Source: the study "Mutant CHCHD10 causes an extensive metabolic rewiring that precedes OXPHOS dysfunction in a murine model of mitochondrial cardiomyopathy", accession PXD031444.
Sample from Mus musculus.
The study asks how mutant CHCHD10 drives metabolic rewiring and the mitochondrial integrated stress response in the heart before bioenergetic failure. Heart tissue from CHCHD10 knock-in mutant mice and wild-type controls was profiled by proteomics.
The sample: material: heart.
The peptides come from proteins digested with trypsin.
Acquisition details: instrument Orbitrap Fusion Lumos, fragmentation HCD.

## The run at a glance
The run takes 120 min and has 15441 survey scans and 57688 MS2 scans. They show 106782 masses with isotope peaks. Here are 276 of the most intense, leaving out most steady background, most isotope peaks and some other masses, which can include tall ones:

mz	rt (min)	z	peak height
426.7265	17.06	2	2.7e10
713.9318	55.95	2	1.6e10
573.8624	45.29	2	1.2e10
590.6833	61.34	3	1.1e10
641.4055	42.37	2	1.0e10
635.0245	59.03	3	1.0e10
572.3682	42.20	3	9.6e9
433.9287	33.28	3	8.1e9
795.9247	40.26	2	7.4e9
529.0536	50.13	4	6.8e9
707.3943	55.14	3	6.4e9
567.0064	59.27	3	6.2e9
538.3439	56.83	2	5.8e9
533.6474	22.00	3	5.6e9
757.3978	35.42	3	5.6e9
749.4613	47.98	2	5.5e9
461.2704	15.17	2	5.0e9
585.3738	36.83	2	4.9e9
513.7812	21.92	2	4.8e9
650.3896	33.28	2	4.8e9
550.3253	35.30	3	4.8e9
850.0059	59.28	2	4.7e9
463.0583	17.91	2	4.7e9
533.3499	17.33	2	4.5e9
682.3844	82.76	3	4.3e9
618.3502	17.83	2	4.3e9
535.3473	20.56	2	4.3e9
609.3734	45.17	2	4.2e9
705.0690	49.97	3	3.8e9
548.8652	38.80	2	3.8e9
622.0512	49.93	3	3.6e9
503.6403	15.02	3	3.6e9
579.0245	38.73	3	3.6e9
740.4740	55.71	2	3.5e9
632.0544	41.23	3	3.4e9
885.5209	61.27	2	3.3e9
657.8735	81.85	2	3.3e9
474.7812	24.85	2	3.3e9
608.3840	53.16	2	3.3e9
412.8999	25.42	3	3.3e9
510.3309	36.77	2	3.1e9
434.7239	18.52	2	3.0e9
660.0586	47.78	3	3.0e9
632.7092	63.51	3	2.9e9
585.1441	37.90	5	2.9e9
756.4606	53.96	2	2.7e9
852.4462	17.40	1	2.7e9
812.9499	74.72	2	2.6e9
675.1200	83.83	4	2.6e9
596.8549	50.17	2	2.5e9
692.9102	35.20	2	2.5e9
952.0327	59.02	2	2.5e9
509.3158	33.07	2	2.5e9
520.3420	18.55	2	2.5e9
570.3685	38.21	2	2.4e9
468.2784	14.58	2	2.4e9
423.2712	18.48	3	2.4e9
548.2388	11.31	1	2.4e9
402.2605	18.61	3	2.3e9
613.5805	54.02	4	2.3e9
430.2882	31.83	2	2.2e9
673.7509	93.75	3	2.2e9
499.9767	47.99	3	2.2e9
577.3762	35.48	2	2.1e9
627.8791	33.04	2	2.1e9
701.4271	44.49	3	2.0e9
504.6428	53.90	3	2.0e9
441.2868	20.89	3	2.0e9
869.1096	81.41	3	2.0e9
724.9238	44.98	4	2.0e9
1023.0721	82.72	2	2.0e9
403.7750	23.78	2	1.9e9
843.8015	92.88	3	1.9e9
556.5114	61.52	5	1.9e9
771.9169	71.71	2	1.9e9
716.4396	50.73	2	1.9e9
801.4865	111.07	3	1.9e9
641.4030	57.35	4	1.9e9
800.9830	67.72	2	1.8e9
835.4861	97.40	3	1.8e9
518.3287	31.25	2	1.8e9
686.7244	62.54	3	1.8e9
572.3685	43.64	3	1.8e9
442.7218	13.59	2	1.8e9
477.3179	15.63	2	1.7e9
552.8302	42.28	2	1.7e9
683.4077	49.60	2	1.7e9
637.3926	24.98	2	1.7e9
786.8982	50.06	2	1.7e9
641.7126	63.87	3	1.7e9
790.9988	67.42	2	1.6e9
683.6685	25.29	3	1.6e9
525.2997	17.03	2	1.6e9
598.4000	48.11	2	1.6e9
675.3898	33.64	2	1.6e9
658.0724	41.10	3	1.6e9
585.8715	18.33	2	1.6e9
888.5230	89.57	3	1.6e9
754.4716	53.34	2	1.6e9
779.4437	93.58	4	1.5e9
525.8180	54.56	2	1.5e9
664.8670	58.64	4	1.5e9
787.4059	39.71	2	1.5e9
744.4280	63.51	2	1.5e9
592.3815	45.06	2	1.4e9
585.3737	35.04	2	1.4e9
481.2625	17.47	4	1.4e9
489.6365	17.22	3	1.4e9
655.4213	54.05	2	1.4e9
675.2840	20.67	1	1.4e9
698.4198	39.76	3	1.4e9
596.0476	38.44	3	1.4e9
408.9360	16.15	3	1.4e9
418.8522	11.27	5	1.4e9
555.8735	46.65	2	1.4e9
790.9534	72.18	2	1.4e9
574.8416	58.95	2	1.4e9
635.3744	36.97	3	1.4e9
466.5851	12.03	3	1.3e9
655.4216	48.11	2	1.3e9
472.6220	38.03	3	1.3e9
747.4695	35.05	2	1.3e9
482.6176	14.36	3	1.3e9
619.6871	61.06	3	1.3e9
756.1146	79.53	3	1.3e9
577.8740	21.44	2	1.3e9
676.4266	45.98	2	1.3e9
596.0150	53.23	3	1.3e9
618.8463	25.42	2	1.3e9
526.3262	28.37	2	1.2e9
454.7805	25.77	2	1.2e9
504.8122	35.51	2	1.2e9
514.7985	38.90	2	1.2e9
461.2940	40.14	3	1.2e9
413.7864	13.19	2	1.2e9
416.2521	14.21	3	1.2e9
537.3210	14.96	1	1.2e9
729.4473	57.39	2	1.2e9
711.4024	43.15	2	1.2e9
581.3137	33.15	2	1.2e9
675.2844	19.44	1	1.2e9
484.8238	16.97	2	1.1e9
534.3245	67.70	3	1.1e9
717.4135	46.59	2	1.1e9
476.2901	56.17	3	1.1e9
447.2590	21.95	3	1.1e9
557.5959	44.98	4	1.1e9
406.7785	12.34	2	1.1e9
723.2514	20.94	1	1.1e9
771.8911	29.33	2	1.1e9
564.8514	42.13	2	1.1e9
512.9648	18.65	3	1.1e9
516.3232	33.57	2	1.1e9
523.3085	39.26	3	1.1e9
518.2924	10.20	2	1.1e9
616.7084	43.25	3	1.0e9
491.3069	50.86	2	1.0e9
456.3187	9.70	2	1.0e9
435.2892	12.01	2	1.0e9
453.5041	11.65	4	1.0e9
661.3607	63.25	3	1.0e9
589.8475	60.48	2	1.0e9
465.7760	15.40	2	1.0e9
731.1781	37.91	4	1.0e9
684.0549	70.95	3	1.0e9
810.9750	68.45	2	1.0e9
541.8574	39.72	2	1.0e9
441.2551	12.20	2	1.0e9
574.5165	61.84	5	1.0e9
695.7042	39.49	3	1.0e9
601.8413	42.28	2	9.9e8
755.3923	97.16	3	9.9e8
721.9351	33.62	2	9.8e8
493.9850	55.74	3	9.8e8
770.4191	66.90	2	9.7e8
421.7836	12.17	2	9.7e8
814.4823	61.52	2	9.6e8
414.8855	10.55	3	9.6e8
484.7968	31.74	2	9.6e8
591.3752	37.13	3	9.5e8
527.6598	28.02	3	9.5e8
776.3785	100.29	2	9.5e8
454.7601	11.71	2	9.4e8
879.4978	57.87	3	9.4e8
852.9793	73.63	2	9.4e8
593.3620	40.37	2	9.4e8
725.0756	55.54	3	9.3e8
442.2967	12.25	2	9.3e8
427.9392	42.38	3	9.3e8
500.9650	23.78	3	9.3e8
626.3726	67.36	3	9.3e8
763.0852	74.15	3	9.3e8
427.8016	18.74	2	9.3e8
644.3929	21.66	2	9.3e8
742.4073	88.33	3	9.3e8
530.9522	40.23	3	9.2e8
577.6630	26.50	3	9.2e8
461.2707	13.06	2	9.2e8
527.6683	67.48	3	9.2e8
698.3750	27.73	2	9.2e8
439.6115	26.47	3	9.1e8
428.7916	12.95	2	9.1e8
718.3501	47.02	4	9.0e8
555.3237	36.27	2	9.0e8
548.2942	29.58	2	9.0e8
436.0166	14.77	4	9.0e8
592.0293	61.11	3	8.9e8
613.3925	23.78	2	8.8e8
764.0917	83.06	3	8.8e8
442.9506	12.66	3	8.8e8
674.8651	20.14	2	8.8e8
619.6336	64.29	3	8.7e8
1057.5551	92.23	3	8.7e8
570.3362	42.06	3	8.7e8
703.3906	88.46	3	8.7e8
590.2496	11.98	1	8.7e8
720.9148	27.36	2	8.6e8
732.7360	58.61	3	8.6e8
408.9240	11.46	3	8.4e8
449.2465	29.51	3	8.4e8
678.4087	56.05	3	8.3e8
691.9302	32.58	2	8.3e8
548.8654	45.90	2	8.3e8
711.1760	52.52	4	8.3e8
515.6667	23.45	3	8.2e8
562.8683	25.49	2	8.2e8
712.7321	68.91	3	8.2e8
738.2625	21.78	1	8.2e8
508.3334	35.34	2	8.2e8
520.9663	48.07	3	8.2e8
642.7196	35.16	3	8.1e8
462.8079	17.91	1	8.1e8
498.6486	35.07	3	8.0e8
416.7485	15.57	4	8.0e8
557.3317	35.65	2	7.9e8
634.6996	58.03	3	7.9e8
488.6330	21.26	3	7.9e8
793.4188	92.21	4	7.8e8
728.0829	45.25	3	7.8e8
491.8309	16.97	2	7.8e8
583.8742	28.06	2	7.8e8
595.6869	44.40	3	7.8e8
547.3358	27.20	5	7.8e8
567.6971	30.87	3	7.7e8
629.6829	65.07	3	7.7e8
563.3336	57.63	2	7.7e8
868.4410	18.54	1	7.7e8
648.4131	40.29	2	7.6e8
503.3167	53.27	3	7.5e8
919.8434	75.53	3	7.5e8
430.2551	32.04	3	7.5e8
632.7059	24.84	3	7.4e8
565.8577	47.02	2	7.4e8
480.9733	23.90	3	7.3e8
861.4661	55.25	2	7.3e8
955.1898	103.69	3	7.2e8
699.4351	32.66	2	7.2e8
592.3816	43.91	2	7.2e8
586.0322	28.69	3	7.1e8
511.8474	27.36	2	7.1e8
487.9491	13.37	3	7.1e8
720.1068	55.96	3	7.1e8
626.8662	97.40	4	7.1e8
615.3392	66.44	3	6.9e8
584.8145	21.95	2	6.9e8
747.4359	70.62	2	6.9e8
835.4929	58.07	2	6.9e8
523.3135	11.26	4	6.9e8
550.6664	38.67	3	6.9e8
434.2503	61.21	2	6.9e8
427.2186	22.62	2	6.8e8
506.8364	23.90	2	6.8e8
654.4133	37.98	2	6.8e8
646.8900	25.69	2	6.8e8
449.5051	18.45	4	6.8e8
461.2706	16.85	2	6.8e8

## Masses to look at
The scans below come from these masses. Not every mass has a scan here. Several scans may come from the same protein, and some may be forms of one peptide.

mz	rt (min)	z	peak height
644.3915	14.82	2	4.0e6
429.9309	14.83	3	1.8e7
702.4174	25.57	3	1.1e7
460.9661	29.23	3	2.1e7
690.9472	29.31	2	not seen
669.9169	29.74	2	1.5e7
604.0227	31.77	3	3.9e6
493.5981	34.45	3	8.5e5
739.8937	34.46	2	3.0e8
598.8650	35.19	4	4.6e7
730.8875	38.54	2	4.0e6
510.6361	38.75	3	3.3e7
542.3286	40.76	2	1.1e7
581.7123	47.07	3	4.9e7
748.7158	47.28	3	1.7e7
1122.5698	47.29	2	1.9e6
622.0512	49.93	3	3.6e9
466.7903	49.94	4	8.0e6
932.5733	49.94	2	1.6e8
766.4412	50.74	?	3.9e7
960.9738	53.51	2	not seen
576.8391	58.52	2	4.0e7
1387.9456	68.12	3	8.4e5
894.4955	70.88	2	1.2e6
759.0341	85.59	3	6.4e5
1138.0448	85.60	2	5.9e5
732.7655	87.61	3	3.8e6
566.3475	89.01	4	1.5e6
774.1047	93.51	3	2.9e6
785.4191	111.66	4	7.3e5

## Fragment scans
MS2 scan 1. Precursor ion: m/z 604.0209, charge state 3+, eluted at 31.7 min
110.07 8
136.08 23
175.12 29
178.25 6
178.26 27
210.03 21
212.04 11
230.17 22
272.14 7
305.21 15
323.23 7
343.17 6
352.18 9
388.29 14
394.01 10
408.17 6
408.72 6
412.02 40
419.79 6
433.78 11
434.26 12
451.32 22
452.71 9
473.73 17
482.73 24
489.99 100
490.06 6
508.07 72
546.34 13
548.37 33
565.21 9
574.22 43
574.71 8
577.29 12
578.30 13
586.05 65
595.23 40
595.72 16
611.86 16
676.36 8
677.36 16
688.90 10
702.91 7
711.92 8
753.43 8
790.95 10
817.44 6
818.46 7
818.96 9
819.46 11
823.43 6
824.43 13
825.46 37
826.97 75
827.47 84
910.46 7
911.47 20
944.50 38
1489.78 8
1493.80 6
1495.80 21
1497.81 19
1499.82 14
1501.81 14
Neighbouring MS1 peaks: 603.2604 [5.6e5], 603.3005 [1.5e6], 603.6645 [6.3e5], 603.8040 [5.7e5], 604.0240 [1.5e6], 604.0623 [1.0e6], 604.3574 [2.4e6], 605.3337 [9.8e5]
Fragment ions:
ion	m/z
y(1)	175.12
y(8)	944.50
y(9)++	688.90
b(1)	434.26
b(2)++	433.78
b(4)++	546.34
b(5)++	611.86
b(7)++	711.92
y(2)-NH3	272.14
b(7)-H2O++	702.91
tag ion	305.21
Best match: (tmtpro)-EK(tmtpro)PQMVTVNR (90%)

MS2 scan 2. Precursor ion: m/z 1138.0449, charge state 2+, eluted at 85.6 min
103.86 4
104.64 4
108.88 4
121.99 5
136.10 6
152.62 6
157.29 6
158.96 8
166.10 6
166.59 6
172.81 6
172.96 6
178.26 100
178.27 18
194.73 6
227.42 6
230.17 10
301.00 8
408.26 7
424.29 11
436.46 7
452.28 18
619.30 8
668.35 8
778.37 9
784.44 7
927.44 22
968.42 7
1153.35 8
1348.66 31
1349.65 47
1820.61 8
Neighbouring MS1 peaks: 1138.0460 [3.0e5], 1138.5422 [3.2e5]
Fragment ions:
ion	m/z
y(6)	778.37
y(11)	1348.66
b(1)	452.28
b(3)	668.35
b(6)	927.44
a(1)	424.29
Best match: (tmtpro)-FSESGDPSC(cam)LIMQSWAR (90%)

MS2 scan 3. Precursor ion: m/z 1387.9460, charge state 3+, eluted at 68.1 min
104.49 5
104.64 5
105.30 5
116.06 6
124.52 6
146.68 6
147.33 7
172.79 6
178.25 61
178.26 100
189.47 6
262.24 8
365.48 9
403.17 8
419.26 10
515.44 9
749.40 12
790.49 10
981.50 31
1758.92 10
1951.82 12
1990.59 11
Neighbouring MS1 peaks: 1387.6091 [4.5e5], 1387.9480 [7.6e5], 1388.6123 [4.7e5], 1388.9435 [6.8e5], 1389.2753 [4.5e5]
Fragment ions: -
Best match: not identified

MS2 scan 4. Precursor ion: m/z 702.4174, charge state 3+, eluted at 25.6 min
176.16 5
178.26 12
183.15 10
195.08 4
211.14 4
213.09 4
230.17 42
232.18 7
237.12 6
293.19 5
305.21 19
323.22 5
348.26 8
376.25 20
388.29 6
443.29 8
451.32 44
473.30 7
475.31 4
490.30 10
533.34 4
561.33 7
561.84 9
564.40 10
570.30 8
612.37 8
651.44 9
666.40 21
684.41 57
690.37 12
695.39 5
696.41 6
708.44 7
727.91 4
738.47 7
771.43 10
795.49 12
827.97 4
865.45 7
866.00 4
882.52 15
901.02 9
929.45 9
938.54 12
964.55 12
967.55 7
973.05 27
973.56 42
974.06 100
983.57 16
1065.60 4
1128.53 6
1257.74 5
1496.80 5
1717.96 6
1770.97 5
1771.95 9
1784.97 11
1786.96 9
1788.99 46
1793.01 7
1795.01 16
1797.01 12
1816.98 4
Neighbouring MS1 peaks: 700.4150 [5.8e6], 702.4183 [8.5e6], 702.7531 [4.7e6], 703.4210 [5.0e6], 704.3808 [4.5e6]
Fragment ions:
ion	m/z
y(1)	451.32
y(2)	564.40
y(3)	651.44
y(4)	738.47
y(5)	795.49
y(6)	882.52
y(7)	983.57
y(8)++	708.44
b(1)	376.25
b(2)	490.30
b(3)	561.33
b(4)	690.37
b(5)++	561.84
b(6)++	612.37
b(9)++	727.91
b(10)++	771.43
b(11)++	827.97
a(1)	348.26
a(3)	533.34
precursor-H2O+++	696.41
tag ion	305.21
Best match: (tmtpro)-ANAEK(tmtpro)TSGSSIK(tmtpro) (99%)

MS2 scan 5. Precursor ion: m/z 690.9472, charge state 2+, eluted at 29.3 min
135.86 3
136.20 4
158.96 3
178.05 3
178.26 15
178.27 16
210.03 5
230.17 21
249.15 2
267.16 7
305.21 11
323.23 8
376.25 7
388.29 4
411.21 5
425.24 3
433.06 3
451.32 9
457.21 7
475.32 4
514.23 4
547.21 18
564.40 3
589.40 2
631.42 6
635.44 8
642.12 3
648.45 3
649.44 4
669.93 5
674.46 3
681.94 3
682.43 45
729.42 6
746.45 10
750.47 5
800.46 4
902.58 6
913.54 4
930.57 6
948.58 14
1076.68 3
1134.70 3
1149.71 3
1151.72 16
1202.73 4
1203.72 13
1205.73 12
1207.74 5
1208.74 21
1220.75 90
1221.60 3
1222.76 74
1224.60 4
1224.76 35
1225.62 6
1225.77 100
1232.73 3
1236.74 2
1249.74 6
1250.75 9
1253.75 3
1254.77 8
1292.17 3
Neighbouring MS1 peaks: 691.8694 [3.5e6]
Fragment ions:
ion	m/z
y(1)	451.32
y(2)	564.40
y(3)	635.44
y(4)	750.47
b(1)	376.25
b(2)	475.32
b(3)	631.42
b(4)	746.45
b(6)	930.57
b(4)-NH3	729.42
b(5)-NH3	800.46
b(6)-NH3	913.54
a(6)	902.58
precursor-H2O++	681.94
precursor-NH3++	682.43
tag ion	305.21
Best match: (tmtpro)-AVRDALK(tmtpro) (99%)

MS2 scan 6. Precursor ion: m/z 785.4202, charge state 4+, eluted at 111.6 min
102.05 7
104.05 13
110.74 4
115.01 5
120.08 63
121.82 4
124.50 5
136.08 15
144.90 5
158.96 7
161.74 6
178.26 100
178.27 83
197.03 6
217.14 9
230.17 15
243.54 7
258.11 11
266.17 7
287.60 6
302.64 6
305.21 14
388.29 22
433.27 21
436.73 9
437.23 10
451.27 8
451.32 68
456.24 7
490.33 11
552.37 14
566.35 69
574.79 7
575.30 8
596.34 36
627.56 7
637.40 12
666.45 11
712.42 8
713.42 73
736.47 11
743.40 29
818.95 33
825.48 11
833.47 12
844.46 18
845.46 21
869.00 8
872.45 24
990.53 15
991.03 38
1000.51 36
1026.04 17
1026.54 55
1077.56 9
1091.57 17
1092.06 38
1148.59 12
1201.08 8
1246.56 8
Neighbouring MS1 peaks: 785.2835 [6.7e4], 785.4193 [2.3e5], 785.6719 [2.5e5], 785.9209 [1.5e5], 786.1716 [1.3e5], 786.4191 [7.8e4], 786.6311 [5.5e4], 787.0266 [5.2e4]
Fragment ions:
ion	m/z
y(1)	451.32
y(2)	566.35
y(3)	713.42
y(4)	844.46
b(1)	433.27
b(2)	596.34
b(3)	743.40
b(4)	872.45
b(5)	1000.51
b(8)++	818.95
b(11)++	990.53
b(12)++	1026.04
b(13)++	1091.57
int EQ	258.11
int GK(tmtpro)	490.33
int FGK(tmtpro)	637.40
int FGK(tmtpro)V	736.47
imm(E)	102.05
imm(M)	104.05
imm(F)	120.08
imm(Y)	136.08
tag ion	305.21
b(13)++ iso1	1092.06
Best match: (tmtpro)-QYFEQFGK(tmtpro)VEDAMLMFDK(tmtpro) (99%)

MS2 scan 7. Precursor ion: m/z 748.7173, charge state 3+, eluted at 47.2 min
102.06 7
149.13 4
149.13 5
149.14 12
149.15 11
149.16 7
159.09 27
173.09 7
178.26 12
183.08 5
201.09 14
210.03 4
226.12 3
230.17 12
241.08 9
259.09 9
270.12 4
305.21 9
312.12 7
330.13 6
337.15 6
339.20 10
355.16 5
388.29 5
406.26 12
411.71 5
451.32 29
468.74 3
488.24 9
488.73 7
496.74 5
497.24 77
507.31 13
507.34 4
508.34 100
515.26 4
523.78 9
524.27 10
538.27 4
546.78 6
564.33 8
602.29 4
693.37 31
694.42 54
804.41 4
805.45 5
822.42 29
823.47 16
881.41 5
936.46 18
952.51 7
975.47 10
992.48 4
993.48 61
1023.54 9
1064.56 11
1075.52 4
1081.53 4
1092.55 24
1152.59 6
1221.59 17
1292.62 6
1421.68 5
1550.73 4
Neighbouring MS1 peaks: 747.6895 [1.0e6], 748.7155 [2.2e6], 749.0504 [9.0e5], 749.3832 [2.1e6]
Fragment ions:
ion	m/z
y(1)	451.32
y(2)	508.34
y(3)	694.42
y(4)	823.47
y(5)	952.51
y(6)	1023.54
y(7)	1152.59
b(1)	406.26
b(2)	507.31
b(3)	564.33
b(4)	693.37
b(5)	822.42
b(6)	936.46
b(7)	993.48
b(8)	1092.55
b(9)	1221.59
b(10)	1292.62
b(11)	1421.68
b(12)	1550.73
y(3)-NH3++	339.20
y(4)-H2O	805.45
b(5)-H2O	804.41
b(7)-H2O	975.47
b(8)-NH3	1075.52
a(8)	1064.56
int EA-CO	173.09
int EA-H2O	183.08
int EA	201.09
int EE-H2O	241.08
int EE	259.09
int EAE-H2O	312.12
int EAE	330.13
imm(E)	102.06
imm(W)	159.09
tag ion	305.21
Best match: (tmtpro)-TTGEENGVEAEEWGK(tmtpro) (99%)

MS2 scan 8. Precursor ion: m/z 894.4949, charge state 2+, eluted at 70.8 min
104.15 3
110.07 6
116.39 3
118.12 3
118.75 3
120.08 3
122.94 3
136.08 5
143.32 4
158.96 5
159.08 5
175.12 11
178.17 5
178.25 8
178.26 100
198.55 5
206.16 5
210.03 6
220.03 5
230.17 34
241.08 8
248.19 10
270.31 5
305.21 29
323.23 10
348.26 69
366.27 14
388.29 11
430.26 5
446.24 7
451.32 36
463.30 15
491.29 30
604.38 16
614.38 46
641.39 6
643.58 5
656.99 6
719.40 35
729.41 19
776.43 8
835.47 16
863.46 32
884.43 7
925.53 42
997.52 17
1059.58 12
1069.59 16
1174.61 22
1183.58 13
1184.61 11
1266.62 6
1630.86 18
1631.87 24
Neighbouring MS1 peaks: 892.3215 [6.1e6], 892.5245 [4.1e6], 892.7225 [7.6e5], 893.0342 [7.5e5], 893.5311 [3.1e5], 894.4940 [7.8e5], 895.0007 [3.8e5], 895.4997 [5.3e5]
Fragment ions:
ion	m/z
y(1)	451.32
y(2)	614.38
y(3)	729.41
y(5)	925.53
y(7)	1069.59
y(8)	1184.61
b(1)	491.29
b(2)	604.38
b(3)	719.40
b(4)	776.43
b(5)	863.46
b(7)	1059.58
b(8)	1174.61
a(1)	463.30
a(5)	835.47
imm(Y)	136.08
tag ion	305.21
Best match: (tmtpro)-WLDGSPVDYK(tmtpro) (99%)

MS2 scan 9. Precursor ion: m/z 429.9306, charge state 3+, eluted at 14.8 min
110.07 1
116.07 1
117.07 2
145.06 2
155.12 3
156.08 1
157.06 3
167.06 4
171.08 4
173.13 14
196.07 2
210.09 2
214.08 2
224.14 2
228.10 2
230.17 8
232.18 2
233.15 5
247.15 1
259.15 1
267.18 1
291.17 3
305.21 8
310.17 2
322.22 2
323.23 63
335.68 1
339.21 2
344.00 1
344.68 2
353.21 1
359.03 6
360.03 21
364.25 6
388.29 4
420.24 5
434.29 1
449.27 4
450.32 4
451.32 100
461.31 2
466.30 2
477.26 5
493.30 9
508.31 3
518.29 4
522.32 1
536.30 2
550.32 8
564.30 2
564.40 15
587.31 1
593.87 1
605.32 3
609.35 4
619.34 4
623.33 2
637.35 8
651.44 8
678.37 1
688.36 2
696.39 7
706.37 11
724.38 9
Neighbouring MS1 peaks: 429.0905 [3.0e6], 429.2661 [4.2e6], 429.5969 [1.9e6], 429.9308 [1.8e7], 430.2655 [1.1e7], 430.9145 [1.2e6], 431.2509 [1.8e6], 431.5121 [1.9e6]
Relative to scan 4, this peptide measures about 817.46 Da lighter. Shared peaks include scan 4's y(1), y(2) and y(3).
Fragment ions:
ion	m/z
y(1)	451.32
y(2)	564.40
y(3)	651.44
b(2)	493.30
b(3)	550.32
b(4)	637.35
b(5)	724.38
y(1)-NH3	434.29
b(4)-H2O	619.34
b(5)-H2O	706.37
a(3)	522.32
a(4)	609.35
a(5)	696.39
int SG-CO	117.07
int SG	145.06
tag ion	305.21
Best match: (tmtpro)-TSGSSIK(tmtpro) (95%)

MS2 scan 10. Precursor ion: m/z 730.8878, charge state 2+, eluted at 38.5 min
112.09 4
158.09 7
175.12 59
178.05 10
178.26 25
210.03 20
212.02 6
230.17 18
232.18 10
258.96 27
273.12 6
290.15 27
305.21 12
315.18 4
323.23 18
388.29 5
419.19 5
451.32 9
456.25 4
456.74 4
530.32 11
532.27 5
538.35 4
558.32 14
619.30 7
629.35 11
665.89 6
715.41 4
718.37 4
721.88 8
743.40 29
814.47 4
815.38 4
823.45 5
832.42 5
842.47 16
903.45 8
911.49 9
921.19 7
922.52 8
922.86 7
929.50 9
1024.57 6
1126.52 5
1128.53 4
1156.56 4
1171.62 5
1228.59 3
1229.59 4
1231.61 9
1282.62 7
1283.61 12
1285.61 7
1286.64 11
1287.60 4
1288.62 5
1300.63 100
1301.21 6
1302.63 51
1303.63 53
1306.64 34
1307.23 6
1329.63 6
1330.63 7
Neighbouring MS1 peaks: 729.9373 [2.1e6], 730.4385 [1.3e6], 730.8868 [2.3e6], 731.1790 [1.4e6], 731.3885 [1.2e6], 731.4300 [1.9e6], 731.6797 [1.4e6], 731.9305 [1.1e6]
Fragment ions:
ion	m/z
y(1)	175.12
y(2)	290.15
y(3)	419.19
y(4)	532.27
y(5)	619.30
y(6)	718.37
y(7)	832.42
y(8)	903.45
b(3)	558.32
b(4)	629.35
b(5)	743.40
b(6)	842.47
b(7)	929.50
b(9)	1171.62
b(10)	1286.64
y(1)-NH3	158.09
y(2)-NH3	273.12
y(7)-NH3	815.38
b(7)-H2O	911.49
b(8)-H2O	1024.57
a(3)	530.32
a(5)	715.41
a(6)	814.47
precursor-H2O++	721.88
imm(R-NH3)	112.09
tag ion	305.21
Best match: (tmtpro)-D(-h2o)GVANVSIEDR (85%)

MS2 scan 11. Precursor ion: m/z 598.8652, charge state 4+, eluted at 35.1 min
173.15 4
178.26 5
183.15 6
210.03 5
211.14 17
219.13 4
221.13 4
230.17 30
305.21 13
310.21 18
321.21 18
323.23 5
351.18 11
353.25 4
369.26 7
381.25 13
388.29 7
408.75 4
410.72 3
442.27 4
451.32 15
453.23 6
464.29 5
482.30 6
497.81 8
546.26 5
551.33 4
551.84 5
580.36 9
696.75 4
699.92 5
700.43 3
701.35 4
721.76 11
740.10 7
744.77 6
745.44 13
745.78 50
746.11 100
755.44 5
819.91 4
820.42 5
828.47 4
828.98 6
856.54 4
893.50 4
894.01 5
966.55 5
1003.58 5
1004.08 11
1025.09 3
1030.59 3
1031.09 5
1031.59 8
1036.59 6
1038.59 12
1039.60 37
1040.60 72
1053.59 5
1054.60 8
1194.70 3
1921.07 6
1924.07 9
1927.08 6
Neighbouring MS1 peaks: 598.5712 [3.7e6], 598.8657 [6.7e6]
Fragment ions:
ion	m/z
y(1)	451.32
y(2)	580.36
y(6)++	699.92
y(8)++	828.47
b(1)++	369.26
b(3)++	497.81
b(5)	1194.70
tag ion	305.21
y(8)++ iso1	828.98
Best match: (tmtpro)-K(tmtpro)QEAEWK(tmtpro)EK(tmtpro) (90%)

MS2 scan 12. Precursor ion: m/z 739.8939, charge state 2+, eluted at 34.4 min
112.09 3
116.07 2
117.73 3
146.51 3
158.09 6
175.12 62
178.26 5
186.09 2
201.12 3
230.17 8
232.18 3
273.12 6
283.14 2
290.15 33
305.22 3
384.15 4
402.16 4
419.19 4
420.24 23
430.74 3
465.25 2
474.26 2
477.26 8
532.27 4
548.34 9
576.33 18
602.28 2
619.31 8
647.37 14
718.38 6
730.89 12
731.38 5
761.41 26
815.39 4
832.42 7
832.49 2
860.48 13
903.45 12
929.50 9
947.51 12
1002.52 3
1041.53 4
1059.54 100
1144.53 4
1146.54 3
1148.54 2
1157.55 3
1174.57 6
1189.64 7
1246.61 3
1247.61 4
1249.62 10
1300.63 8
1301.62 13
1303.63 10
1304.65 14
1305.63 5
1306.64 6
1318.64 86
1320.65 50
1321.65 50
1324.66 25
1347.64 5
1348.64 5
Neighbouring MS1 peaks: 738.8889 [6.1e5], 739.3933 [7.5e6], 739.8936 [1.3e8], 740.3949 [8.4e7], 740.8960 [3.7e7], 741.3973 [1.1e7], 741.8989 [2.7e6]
Against scan 10, the neutral mass is about 18.01 Da heavier. Recurring here: scan 10's y(1), y(2), y(3), y(4), y(5), y(6), y(7) and y(8). Shifted by that mass: scan 10's b(3) to 576.33, b(4) to 647.37, b(5) to 761.41, b(6) to 860.48, b(7) to 947.51.
Fragment ions:
ion	m/z
y(1)	175.12
y(2)	290.15
y(3)	419.19
y(4)	532.27
y(5)	619.31
y(6)	718.38
y(7)	832.42
y(8)	903.45
y(9)	1002.52
y(10)	1059.54
b(1)	420.24
b(2)	477.26
b(3)	576.33
b(4)	647.37
b(5)	761.41
b(6)	860.48
b(7)	947.51
b(9)	1189.64
y(1)-NH3	158.09
y(2)-NH3	273.12
y(3)-NH3	402.16
y(5)-NH3	602.28
y(7)-NH3	815.39
y(10)-H2O	1041.53
b(7)-H2O	929.50
a(3)	548.34
a(6)	832.49
precursor-H2O++	730.89
precursor-NH3++	731.38
int AN	186.09
int SI	201.12
imm(R-NH3)	112.09
tag ion	305.22
Best match: (tmtpro)-DGVANVSIEDR (99%)

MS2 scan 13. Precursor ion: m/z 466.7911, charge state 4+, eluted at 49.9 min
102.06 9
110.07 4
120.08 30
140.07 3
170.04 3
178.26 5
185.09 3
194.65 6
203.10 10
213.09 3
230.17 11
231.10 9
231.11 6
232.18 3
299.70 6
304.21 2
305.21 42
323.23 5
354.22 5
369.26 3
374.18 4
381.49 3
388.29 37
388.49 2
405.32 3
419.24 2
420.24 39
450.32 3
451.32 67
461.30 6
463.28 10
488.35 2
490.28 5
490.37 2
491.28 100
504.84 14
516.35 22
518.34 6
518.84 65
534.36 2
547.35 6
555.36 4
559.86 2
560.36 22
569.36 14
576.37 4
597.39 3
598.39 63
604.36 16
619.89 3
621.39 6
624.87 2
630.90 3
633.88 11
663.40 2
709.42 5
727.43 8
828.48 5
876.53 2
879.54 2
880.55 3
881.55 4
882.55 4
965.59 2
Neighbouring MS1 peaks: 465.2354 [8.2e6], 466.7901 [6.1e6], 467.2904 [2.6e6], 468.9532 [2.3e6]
Fragment ions:
ion	m/z
y(1)	451.32
y(2)	598.39
y(2)++	299.70
y(3)	727.43
y(4)	828.48
y(5)++	630.90
b(1)	420.24
b(2)	491.28
b(3)	604.36
b(4)++	518.84
b(5)++	569.36
b(6)++	633.88
y(3)-H2O	709.42
b(5)-H2O++	560.36
b(6)-H2O++	624.87
a(2)	463.28
a(3)	576.37
int TE-CO	203.10
int TE-H2O	213.09
int TE	231.10
int K(tmtpro)T-H2O	516.35
int K(tmtpro)T	534.36
int K(tmtpro)TE	663.40
imm(E)	102.06
imm(F)	120.08
tag ion	305.21
Best match: (tmtpro)-DALK(tmtpro)TEFK(tmtpro) (99%)

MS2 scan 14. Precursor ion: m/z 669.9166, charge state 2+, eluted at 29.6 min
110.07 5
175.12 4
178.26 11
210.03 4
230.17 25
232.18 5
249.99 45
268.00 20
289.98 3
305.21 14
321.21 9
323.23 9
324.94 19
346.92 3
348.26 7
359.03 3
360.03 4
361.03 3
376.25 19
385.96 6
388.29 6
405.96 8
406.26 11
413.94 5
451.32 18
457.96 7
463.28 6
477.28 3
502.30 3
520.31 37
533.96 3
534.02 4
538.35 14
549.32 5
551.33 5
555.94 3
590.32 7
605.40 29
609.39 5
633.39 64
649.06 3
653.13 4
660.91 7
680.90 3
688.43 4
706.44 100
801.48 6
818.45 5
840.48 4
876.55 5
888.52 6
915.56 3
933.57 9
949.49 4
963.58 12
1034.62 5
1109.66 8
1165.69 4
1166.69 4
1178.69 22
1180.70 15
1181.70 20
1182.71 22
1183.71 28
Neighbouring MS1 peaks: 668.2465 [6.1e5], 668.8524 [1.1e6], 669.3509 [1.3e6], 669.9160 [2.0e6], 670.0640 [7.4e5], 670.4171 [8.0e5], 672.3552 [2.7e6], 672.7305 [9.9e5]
Fragment ions:
ion	m/z
y(1)	451.32
y(2)	538.35
y(3)	609.39
y(4)	706.44
y(6)	876.55
y(7)	963.58
b(1)	376.25
b(2)	463.28
b(3)	520.31
b(4)	633.39
b(6)	801.48
b(7)	888.52
y(4)-H2O	688.43
b(3)-H2O	502.30
a(1)	348.26
a(4)	605.40
precursor-H2O++	660.91
tag ion	305.21
Best match: (tmtpro)-ASGIPASK(tmtpro) (99%)

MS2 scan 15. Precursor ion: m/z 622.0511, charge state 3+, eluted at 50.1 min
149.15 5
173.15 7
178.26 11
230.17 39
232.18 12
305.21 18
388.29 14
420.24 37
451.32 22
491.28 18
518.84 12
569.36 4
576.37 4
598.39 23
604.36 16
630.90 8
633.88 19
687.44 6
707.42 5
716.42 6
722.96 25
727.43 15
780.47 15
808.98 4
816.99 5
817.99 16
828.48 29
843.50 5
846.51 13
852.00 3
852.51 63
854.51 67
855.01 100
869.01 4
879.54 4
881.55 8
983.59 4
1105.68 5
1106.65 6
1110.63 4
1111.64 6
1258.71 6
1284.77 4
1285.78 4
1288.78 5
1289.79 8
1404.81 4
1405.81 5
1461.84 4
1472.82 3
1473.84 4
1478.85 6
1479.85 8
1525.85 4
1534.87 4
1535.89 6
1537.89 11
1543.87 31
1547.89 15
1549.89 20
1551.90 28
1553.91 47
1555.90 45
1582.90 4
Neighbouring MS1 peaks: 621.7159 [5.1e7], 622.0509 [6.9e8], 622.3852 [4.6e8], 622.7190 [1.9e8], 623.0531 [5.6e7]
The same neutral mass as scan 13, in a different charge state and at about the same time. Recurring here: that scan's b(4)++, b(5)++, b(6)++, y(1), y(2), y(3), y(4) and y(5)++.
Fragment ions:
ion	m/z
y(1)	451.32
y(2)	598.39
y(3)	727.43
y(4)	828.48
y(5)++	630.90
y(6)++	687.44
y(7)++	722.96
b(1)	420.24
b(2)	491.28
b(3)	604.36
b(4)++	518.84
b(5)++	569.36
b(6)++	633.88
b(7)++	707.42
a(3)	576.37
tag ion	305.21
Best match: (tmtpro)-DALK(tmtpro)TEFK(tmtpro) (99%)

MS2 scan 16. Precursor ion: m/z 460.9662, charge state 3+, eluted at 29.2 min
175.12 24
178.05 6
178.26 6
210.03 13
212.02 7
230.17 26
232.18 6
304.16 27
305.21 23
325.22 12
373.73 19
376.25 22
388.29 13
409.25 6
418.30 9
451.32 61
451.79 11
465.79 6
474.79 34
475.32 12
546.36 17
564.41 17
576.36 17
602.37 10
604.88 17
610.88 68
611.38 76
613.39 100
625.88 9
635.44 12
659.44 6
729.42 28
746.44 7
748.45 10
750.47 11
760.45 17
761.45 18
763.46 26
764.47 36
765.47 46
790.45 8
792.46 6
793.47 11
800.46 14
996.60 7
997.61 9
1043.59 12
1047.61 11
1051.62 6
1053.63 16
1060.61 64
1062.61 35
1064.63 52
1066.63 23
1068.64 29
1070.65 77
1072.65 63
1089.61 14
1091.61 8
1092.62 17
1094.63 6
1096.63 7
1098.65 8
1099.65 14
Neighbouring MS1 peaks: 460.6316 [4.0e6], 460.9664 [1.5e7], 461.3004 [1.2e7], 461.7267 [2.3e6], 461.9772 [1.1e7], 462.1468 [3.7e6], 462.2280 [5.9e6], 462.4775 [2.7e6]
Same neutral mass as scan 5, at another charge and at about the same time. Recurring here: scan 5's b(1), b(2), b(4), y(1), y(2), y(3) and y(4).
Fragment ions:
ion	m/z
y(1)	451.32
y(2)	564.41
y(3)	635.44
y(4)	750.47
b(1)	376.25
b(2)	475.32
b(4)	746.44
b(4)++	373.73
b(5)++	409.25
b(6)++	465.79
b(4)-NH3	729.42
b(5)-NH3	800.46
tag ion	305.21
Best match: (tmtpro)-AVRDALK(tmtpro) (99%)

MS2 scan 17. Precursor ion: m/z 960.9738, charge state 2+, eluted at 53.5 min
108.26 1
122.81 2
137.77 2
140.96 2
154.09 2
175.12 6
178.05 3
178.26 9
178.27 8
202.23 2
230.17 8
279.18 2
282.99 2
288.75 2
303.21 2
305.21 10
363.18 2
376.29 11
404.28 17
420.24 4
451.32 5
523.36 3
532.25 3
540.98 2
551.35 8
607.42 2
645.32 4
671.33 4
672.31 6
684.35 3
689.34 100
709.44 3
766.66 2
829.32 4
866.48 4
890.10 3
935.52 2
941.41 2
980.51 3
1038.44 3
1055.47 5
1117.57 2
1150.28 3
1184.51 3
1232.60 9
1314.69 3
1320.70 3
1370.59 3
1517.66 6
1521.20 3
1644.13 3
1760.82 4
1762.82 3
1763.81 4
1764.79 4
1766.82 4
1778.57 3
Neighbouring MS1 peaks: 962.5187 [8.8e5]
Fragment ions:
ion	m/z
y(1)	175.12
y(3)	363.18
y(6)	689.34
y(9)	1055.47
y(10)	1184.51
y(11)	1370.59
y(12)	1517.66
b(1)	404.28
b(2)	551.35
b(4)	866.48
b(5)	980.51
b(6)	1117.57
b(7)	1232.60
y(6)-H2O	671.33
y(6)-NH3	672.31
y(9)-NH3	1038.44
a(1)	376.29
a(2)	523.36
a(3)	709.44
tag ion	305.21
Best match: (tmtpro)-VFWENHDPTQGMR (99%)

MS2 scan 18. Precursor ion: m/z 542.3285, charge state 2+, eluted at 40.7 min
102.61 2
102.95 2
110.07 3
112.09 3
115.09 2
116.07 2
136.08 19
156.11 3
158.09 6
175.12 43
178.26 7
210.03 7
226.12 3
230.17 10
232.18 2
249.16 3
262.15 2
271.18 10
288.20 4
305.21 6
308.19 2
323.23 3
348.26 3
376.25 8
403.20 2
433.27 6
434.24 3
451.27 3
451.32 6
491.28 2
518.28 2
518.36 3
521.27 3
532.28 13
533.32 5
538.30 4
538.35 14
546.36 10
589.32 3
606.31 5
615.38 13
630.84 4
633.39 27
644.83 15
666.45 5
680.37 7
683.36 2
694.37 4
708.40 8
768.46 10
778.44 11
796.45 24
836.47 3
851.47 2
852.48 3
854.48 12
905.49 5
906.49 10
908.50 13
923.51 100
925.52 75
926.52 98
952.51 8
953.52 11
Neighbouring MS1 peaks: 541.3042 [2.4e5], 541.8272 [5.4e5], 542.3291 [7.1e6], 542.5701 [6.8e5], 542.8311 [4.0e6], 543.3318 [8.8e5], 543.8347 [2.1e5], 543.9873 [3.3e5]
Fragment ions:
ion	m/z
y(1)	175.12
y(2)	288.20
y(3)	451.27
y(4)	538.30
y(6)	708.40
b(1)	376.25
b(2)	433.27
b(3)	546.36
b(4)	633.39
b(5)	796.45
y(1)-NH3	158.09
y(2)-NH3	271.18
y(3)-NH3	434.24
y(4)-NH3	521.27
b(4)-H2O	615.38
b(5)-H2O	778.44
a(1)	348.26
a(3)	518.36
a(5)	768.46
precursor-H2O++	533.32
imm(R-NH3)	112.09
imm(Y)	136.08
tag ion	305.21
Best match: (tmtpro)-AGLSYIR (99%)

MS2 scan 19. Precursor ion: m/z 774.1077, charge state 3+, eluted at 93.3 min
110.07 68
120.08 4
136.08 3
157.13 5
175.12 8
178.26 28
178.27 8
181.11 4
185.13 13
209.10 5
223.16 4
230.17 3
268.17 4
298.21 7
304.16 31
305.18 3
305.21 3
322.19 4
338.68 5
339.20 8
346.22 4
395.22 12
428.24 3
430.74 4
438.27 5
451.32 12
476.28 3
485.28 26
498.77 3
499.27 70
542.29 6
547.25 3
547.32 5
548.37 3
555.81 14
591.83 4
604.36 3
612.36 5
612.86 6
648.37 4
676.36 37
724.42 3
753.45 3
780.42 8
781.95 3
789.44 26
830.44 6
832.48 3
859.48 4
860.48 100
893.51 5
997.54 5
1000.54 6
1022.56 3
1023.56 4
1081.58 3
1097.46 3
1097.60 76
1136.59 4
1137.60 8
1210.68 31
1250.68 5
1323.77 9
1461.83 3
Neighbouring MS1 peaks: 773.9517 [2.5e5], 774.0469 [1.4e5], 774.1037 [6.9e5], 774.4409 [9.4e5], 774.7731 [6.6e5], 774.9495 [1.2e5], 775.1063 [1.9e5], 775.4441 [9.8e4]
Fragment ions:
ion	m/z
y(1)	175.12
y(2)	304.16
y(5)	547.25
y(8)	830.44
y(10)	1000.54
y(11)	1097.60
y(12)	1210.68
y(13)	1323.77
b(2)	476.28
b(3)	547.32
b(4)	676.36
b(5)	789.44
b(6)	860.48
b(7)	997.54
b(7)++	499.27
b(8)++	555.81
b(9)++	612.36
a(4)	648.37
a(6)	832.48
int LA-CO	157.13
int AH-CO	181.11
int LA	185.13
int AH	209.10
int LPG	268.17
int LAH	322.19
int PGLA	339.20
int PGLAV	438.27
imm(H)	110.07
tag ion	305.21
b(9)++ iso1	612.86
Best match: (tmtpro)-GNAELAHILPGLAVLGADER (99%)

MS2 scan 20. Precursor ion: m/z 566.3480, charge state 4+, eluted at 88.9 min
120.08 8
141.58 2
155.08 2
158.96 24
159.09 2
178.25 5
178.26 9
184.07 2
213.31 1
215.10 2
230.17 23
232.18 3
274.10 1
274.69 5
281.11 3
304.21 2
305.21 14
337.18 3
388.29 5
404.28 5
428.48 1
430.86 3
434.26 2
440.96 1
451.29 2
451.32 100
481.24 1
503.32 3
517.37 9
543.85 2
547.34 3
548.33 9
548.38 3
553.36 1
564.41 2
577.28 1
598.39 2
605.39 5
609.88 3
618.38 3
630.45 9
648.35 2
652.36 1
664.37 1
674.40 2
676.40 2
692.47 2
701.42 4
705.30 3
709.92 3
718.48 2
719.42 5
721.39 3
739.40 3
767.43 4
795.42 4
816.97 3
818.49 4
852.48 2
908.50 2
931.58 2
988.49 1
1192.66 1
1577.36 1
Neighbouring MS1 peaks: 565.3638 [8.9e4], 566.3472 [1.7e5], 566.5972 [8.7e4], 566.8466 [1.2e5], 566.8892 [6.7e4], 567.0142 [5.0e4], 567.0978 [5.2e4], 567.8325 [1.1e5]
Fragment ions:
ion	m/z
y(2)++	304.21
y(6)++	503.32
y(8)++	609.88
y(9)++	674.40
y(10)++	709.92
y(11)++	767.43
y(12)++	816.97
b(1)	404.28
b(2)	517.37
b(3)	630.45
y(7)-H2O++	543.85
y(10)-NH3++	701.42
tag ion	305.21
Best match: (tmtpro)-VIIVDAENVLVADK(tmtpro)R (90%)

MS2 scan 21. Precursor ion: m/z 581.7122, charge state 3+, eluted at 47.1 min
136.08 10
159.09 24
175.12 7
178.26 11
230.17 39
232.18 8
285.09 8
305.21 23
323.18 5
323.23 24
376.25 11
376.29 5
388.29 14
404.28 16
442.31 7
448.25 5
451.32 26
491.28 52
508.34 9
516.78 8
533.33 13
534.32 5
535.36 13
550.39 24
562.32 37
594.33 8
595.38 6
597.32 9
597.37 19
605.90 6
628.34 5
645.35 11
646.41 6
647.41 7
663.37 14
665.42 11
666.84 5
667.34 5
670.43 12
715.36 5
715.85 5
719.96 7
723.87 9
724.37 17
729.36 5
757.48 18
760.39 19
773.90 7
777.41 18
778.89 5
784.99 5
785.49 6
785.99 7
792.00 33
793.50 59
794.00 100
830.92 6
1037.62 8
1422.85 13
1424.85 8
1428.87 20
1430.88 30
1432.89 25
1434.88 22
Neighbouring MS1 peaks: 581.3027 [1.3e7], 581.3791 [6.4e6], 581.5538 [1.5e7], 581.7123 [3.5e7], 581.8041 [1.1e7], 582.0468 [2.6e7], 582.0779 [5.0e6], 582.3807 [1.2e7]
Fragment ions:
ion	m/z
y(1)	451.32
y(2)	550.39
y(3)	665.42
y(5)++	605.90
y(6)++	670.43
b(1)	404.28
b(2)	533.33
b(3)	646.41
b(5)++	597.37
y(3)-H2O	647.41
a(1)	376.29
tag ion	305.21
Best match: (tmtpro)-VEIK(tmtpro)DVK(tmtpro) (90%)

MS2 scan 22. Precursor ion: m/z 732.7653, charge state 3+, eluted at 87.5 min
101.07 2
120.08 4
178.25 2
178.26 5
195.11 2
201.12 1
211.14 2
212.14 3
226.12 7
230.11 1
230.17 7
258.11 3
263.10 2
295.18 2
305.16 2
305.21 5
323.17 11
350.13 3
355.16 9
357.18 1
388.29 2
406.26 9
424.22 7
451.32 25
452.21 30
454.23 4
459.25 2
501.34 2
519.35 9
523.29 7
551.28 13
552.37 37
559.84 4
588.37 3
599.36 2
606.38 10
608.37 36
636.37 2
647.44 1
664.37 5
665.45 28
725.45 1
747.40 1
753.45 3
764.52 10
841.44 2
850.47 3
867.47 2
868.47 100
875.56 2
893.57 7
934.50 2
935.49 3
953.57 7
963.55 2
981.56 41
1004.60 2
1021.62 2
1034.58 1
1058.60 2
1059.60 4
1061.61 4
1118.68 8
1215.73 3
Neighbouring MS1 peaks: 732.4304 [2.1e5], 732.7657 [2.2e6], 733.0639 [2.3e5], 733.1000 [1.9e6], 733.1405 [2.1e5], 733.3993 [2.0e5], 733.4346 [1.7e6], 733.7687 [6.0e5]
Fragment ions:
ion	m/z
y(1)	451.32
y(2)	552.37
y(3)	665.45
y(4)	764.52
y(5)	893.57
y(6)	1021.62
y(7)	1118.68
y(7)++	559.84
y(8)	1215.73
y(8)++	608.37
b(1)	406.26
b(2)	519.35
b(3)	606.38
b(4)	753.45
b(5)	868.47
b(6)	981.56
y(3)-H2O	647.44
y(5)-H2O	875.56
y(6)-NH3	1004.60
y(8)-H2O++	599.36
b(2)-H2O	501.34
b(3)-H2O	588.37
b(5)-H2O	850.47
b(6)-H2O	963.55
a(4)	725.45
a(6)	953.57
int PP	195.11
int IS	201.12
int IP	211.14
int PQ	226.12
int QE-CO	230.11
int QE	258.11
int FD	263.10
int PPQ	323.17
int SFD	350.13
int PQE	355.16
int QEV	357.18
int PPQE	452.21
int PQEV	454.23
int PPQEV	551.28
int PPQEVL	664.37
imm(Q)	101.07
imm(F)	120.08
tag ion	305.21
Best match: (tmtpro)-TISFDIPPQEVLTK(tmtpro) (99%)

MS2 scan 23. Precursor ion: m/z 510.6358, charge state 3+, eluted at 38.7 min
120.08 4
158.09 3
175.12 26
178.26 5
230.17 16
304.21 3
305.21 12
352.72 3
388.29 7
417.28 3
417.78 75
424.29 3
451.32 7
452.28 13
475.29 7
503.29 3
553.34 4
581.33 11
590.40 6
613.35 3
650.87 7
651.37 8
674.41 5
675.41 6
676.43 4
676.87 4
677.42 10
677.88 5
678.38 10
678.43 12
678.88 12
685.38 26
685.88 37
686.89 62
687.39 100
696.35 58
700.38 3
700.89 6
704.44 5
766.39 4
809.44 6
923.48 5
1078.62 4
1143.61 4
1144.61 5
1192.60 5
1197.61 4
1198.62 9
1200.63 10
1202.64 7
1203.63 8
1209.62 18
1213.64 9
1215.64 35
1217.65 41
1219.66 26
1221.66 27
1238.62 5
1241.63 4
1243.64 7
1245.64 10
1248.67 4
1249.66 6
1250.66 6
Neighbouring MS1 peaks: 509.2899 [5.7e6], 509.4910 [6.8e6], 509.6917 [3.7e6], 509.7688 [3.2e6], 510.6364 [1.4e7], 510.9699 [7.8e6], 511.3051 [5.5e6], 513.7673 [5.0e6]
Fragment ions:
ion	m/z
y(1)	175.12
y(2)++	304.21
y(4)++	417.78
y(5)++	475.29
y(6)	1078.62
b(1)	452.28
b(2)	581.33
b(3)	696.35
b(4)	809.44
b(5)	923.48
y(1)-NH3	158.09
y(2)-NH3	590.40
y(3)-NH3	704.44
y(3)-NH3++	352.72
a(1)	424.29
a(2)	553.34
imm(F)	120.08
tag ion	305.21
Best match: (tmtpro)-FEDLNK(tmtpro)R (99%)

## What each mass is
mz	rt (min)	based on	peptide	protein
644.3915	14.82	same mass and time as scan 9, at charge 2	(tmtpro)-TSGSSIK(tmtpro)	Atp5f1e
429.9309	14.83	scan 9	(tmtpro)-TSGSSIK(tmtpro)	Atp5f1e
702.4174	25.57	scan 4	(tmtpro)-ANAEK(tmtpro)TSGSSIK(tmtpro)	Atp5f1e
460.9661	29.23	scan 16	(tmtpro)-AVRDALK(tmtpro)	Atp5f1e
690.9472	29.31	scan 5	(tmtpro)-AVRDALK(tmtpro)	Atp5f1e
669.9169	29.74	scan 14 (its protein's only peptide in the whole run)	(tmtpro)-ASGIPASK(tmtpro)	Sirt3 (rests on one peptide)
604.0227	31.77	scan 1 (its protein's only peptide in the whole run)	(tmtpro)-EK(tmtpro)PQMVTVNR	Ccar1 (rests on one peptide)
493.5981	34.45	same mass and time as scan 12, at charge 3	(tmtpro)-DGVANVSIEDR	Sod1
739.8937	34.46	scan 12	(tmtpro)-DGVANVSIEDR	Sod1
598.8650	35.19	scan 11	(tmtpro)-K(tmtpro)QEAEWK(tmtpro)EK(tmtpro)	Clta
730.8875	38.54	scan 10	(tmtpro)-D(-h2o)GVANVSIEDR	Sod1
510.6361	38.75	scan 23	(tmtpro)-FEDLNK(tmtpro)R	Gnai2 (or a close relative)
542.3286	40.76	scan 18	(tmtpro)-AGLSYIR	Atp5f1e
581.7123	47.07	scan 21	(tmtpro)-VEIK(tmtpro)DVK(tmtpro)	Stom
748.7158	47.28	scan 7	(tmtpro)-TTGEENGVEAEEWGK(tmtpro)	Dnm1l
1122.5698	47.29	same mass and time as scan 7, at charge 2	(tmtpro)-TTGEENGVEAEEWGK(tmtpro)	Dnm1l
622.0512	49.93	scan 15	(tmtpro)-DALK(tmtpro)TEFK(tmtpro)	Atp5f1e
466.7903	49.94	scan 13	(tmtpro)-DALK(tmtpro)TEFK(tmtpro)	Atp5f1e
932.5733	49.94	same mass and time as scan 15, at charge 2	(tmtpro)-DALK(tmtpro)TEFK(tmtpro)	Atp5f1e
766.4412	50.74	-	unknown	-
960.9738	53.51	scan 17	(tmtpro)-VFWENHDPTQGMR	Msra
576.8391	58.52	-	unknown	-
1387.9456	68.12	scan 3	unknown	-
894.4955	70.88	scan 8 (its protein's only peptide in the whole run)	(tmtpro)-WLDGSPVDYK(tmtpro)	Colec12 (rests on one peptide)
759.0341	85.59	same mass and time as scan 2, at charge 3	(tmtpro)-FSESGDPSC(cam)LIMQSWAR	Sart3
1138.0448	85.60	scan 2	(tmtpro)-FSESGDPSC(cam)LIMQSWAR	Sart3
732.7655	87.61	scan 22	(tmtpro)-TISFDIPPQEVLTK(tmtpro)	Stom
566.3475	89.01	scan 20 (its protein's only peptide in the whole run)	(tmtpro)-VIIVDAENVLVADK(tmtpro)R	Dipk2a (rests on one peptide)
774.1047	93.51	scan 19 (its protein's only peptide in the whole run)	(tmtpro)-GNAELAHILPGLAVLGADER	Haghl (rests on one peptide)
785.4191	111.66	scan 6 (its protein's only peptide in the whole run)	(tmtpro)-QYFEQFGK(tmtpro)VEDAMLMFDK(tmtpro)	Msi2 (rests on one peptide)

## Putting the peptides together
- Scans 4, 5, 9, 13, 15, 16 and 18: 5 peptides of ATP synthase F(1) complex subunit epsilon, mitochondrial (Atp5f1e, P56382). These scans cover residues 8-14 and 22-44 of its 52 residues.
- Scans 21 and 22: 2 peptides of Stomatin (Stom, P54116). These scans cover residues 98-111 and 192-198 of its 284 residues.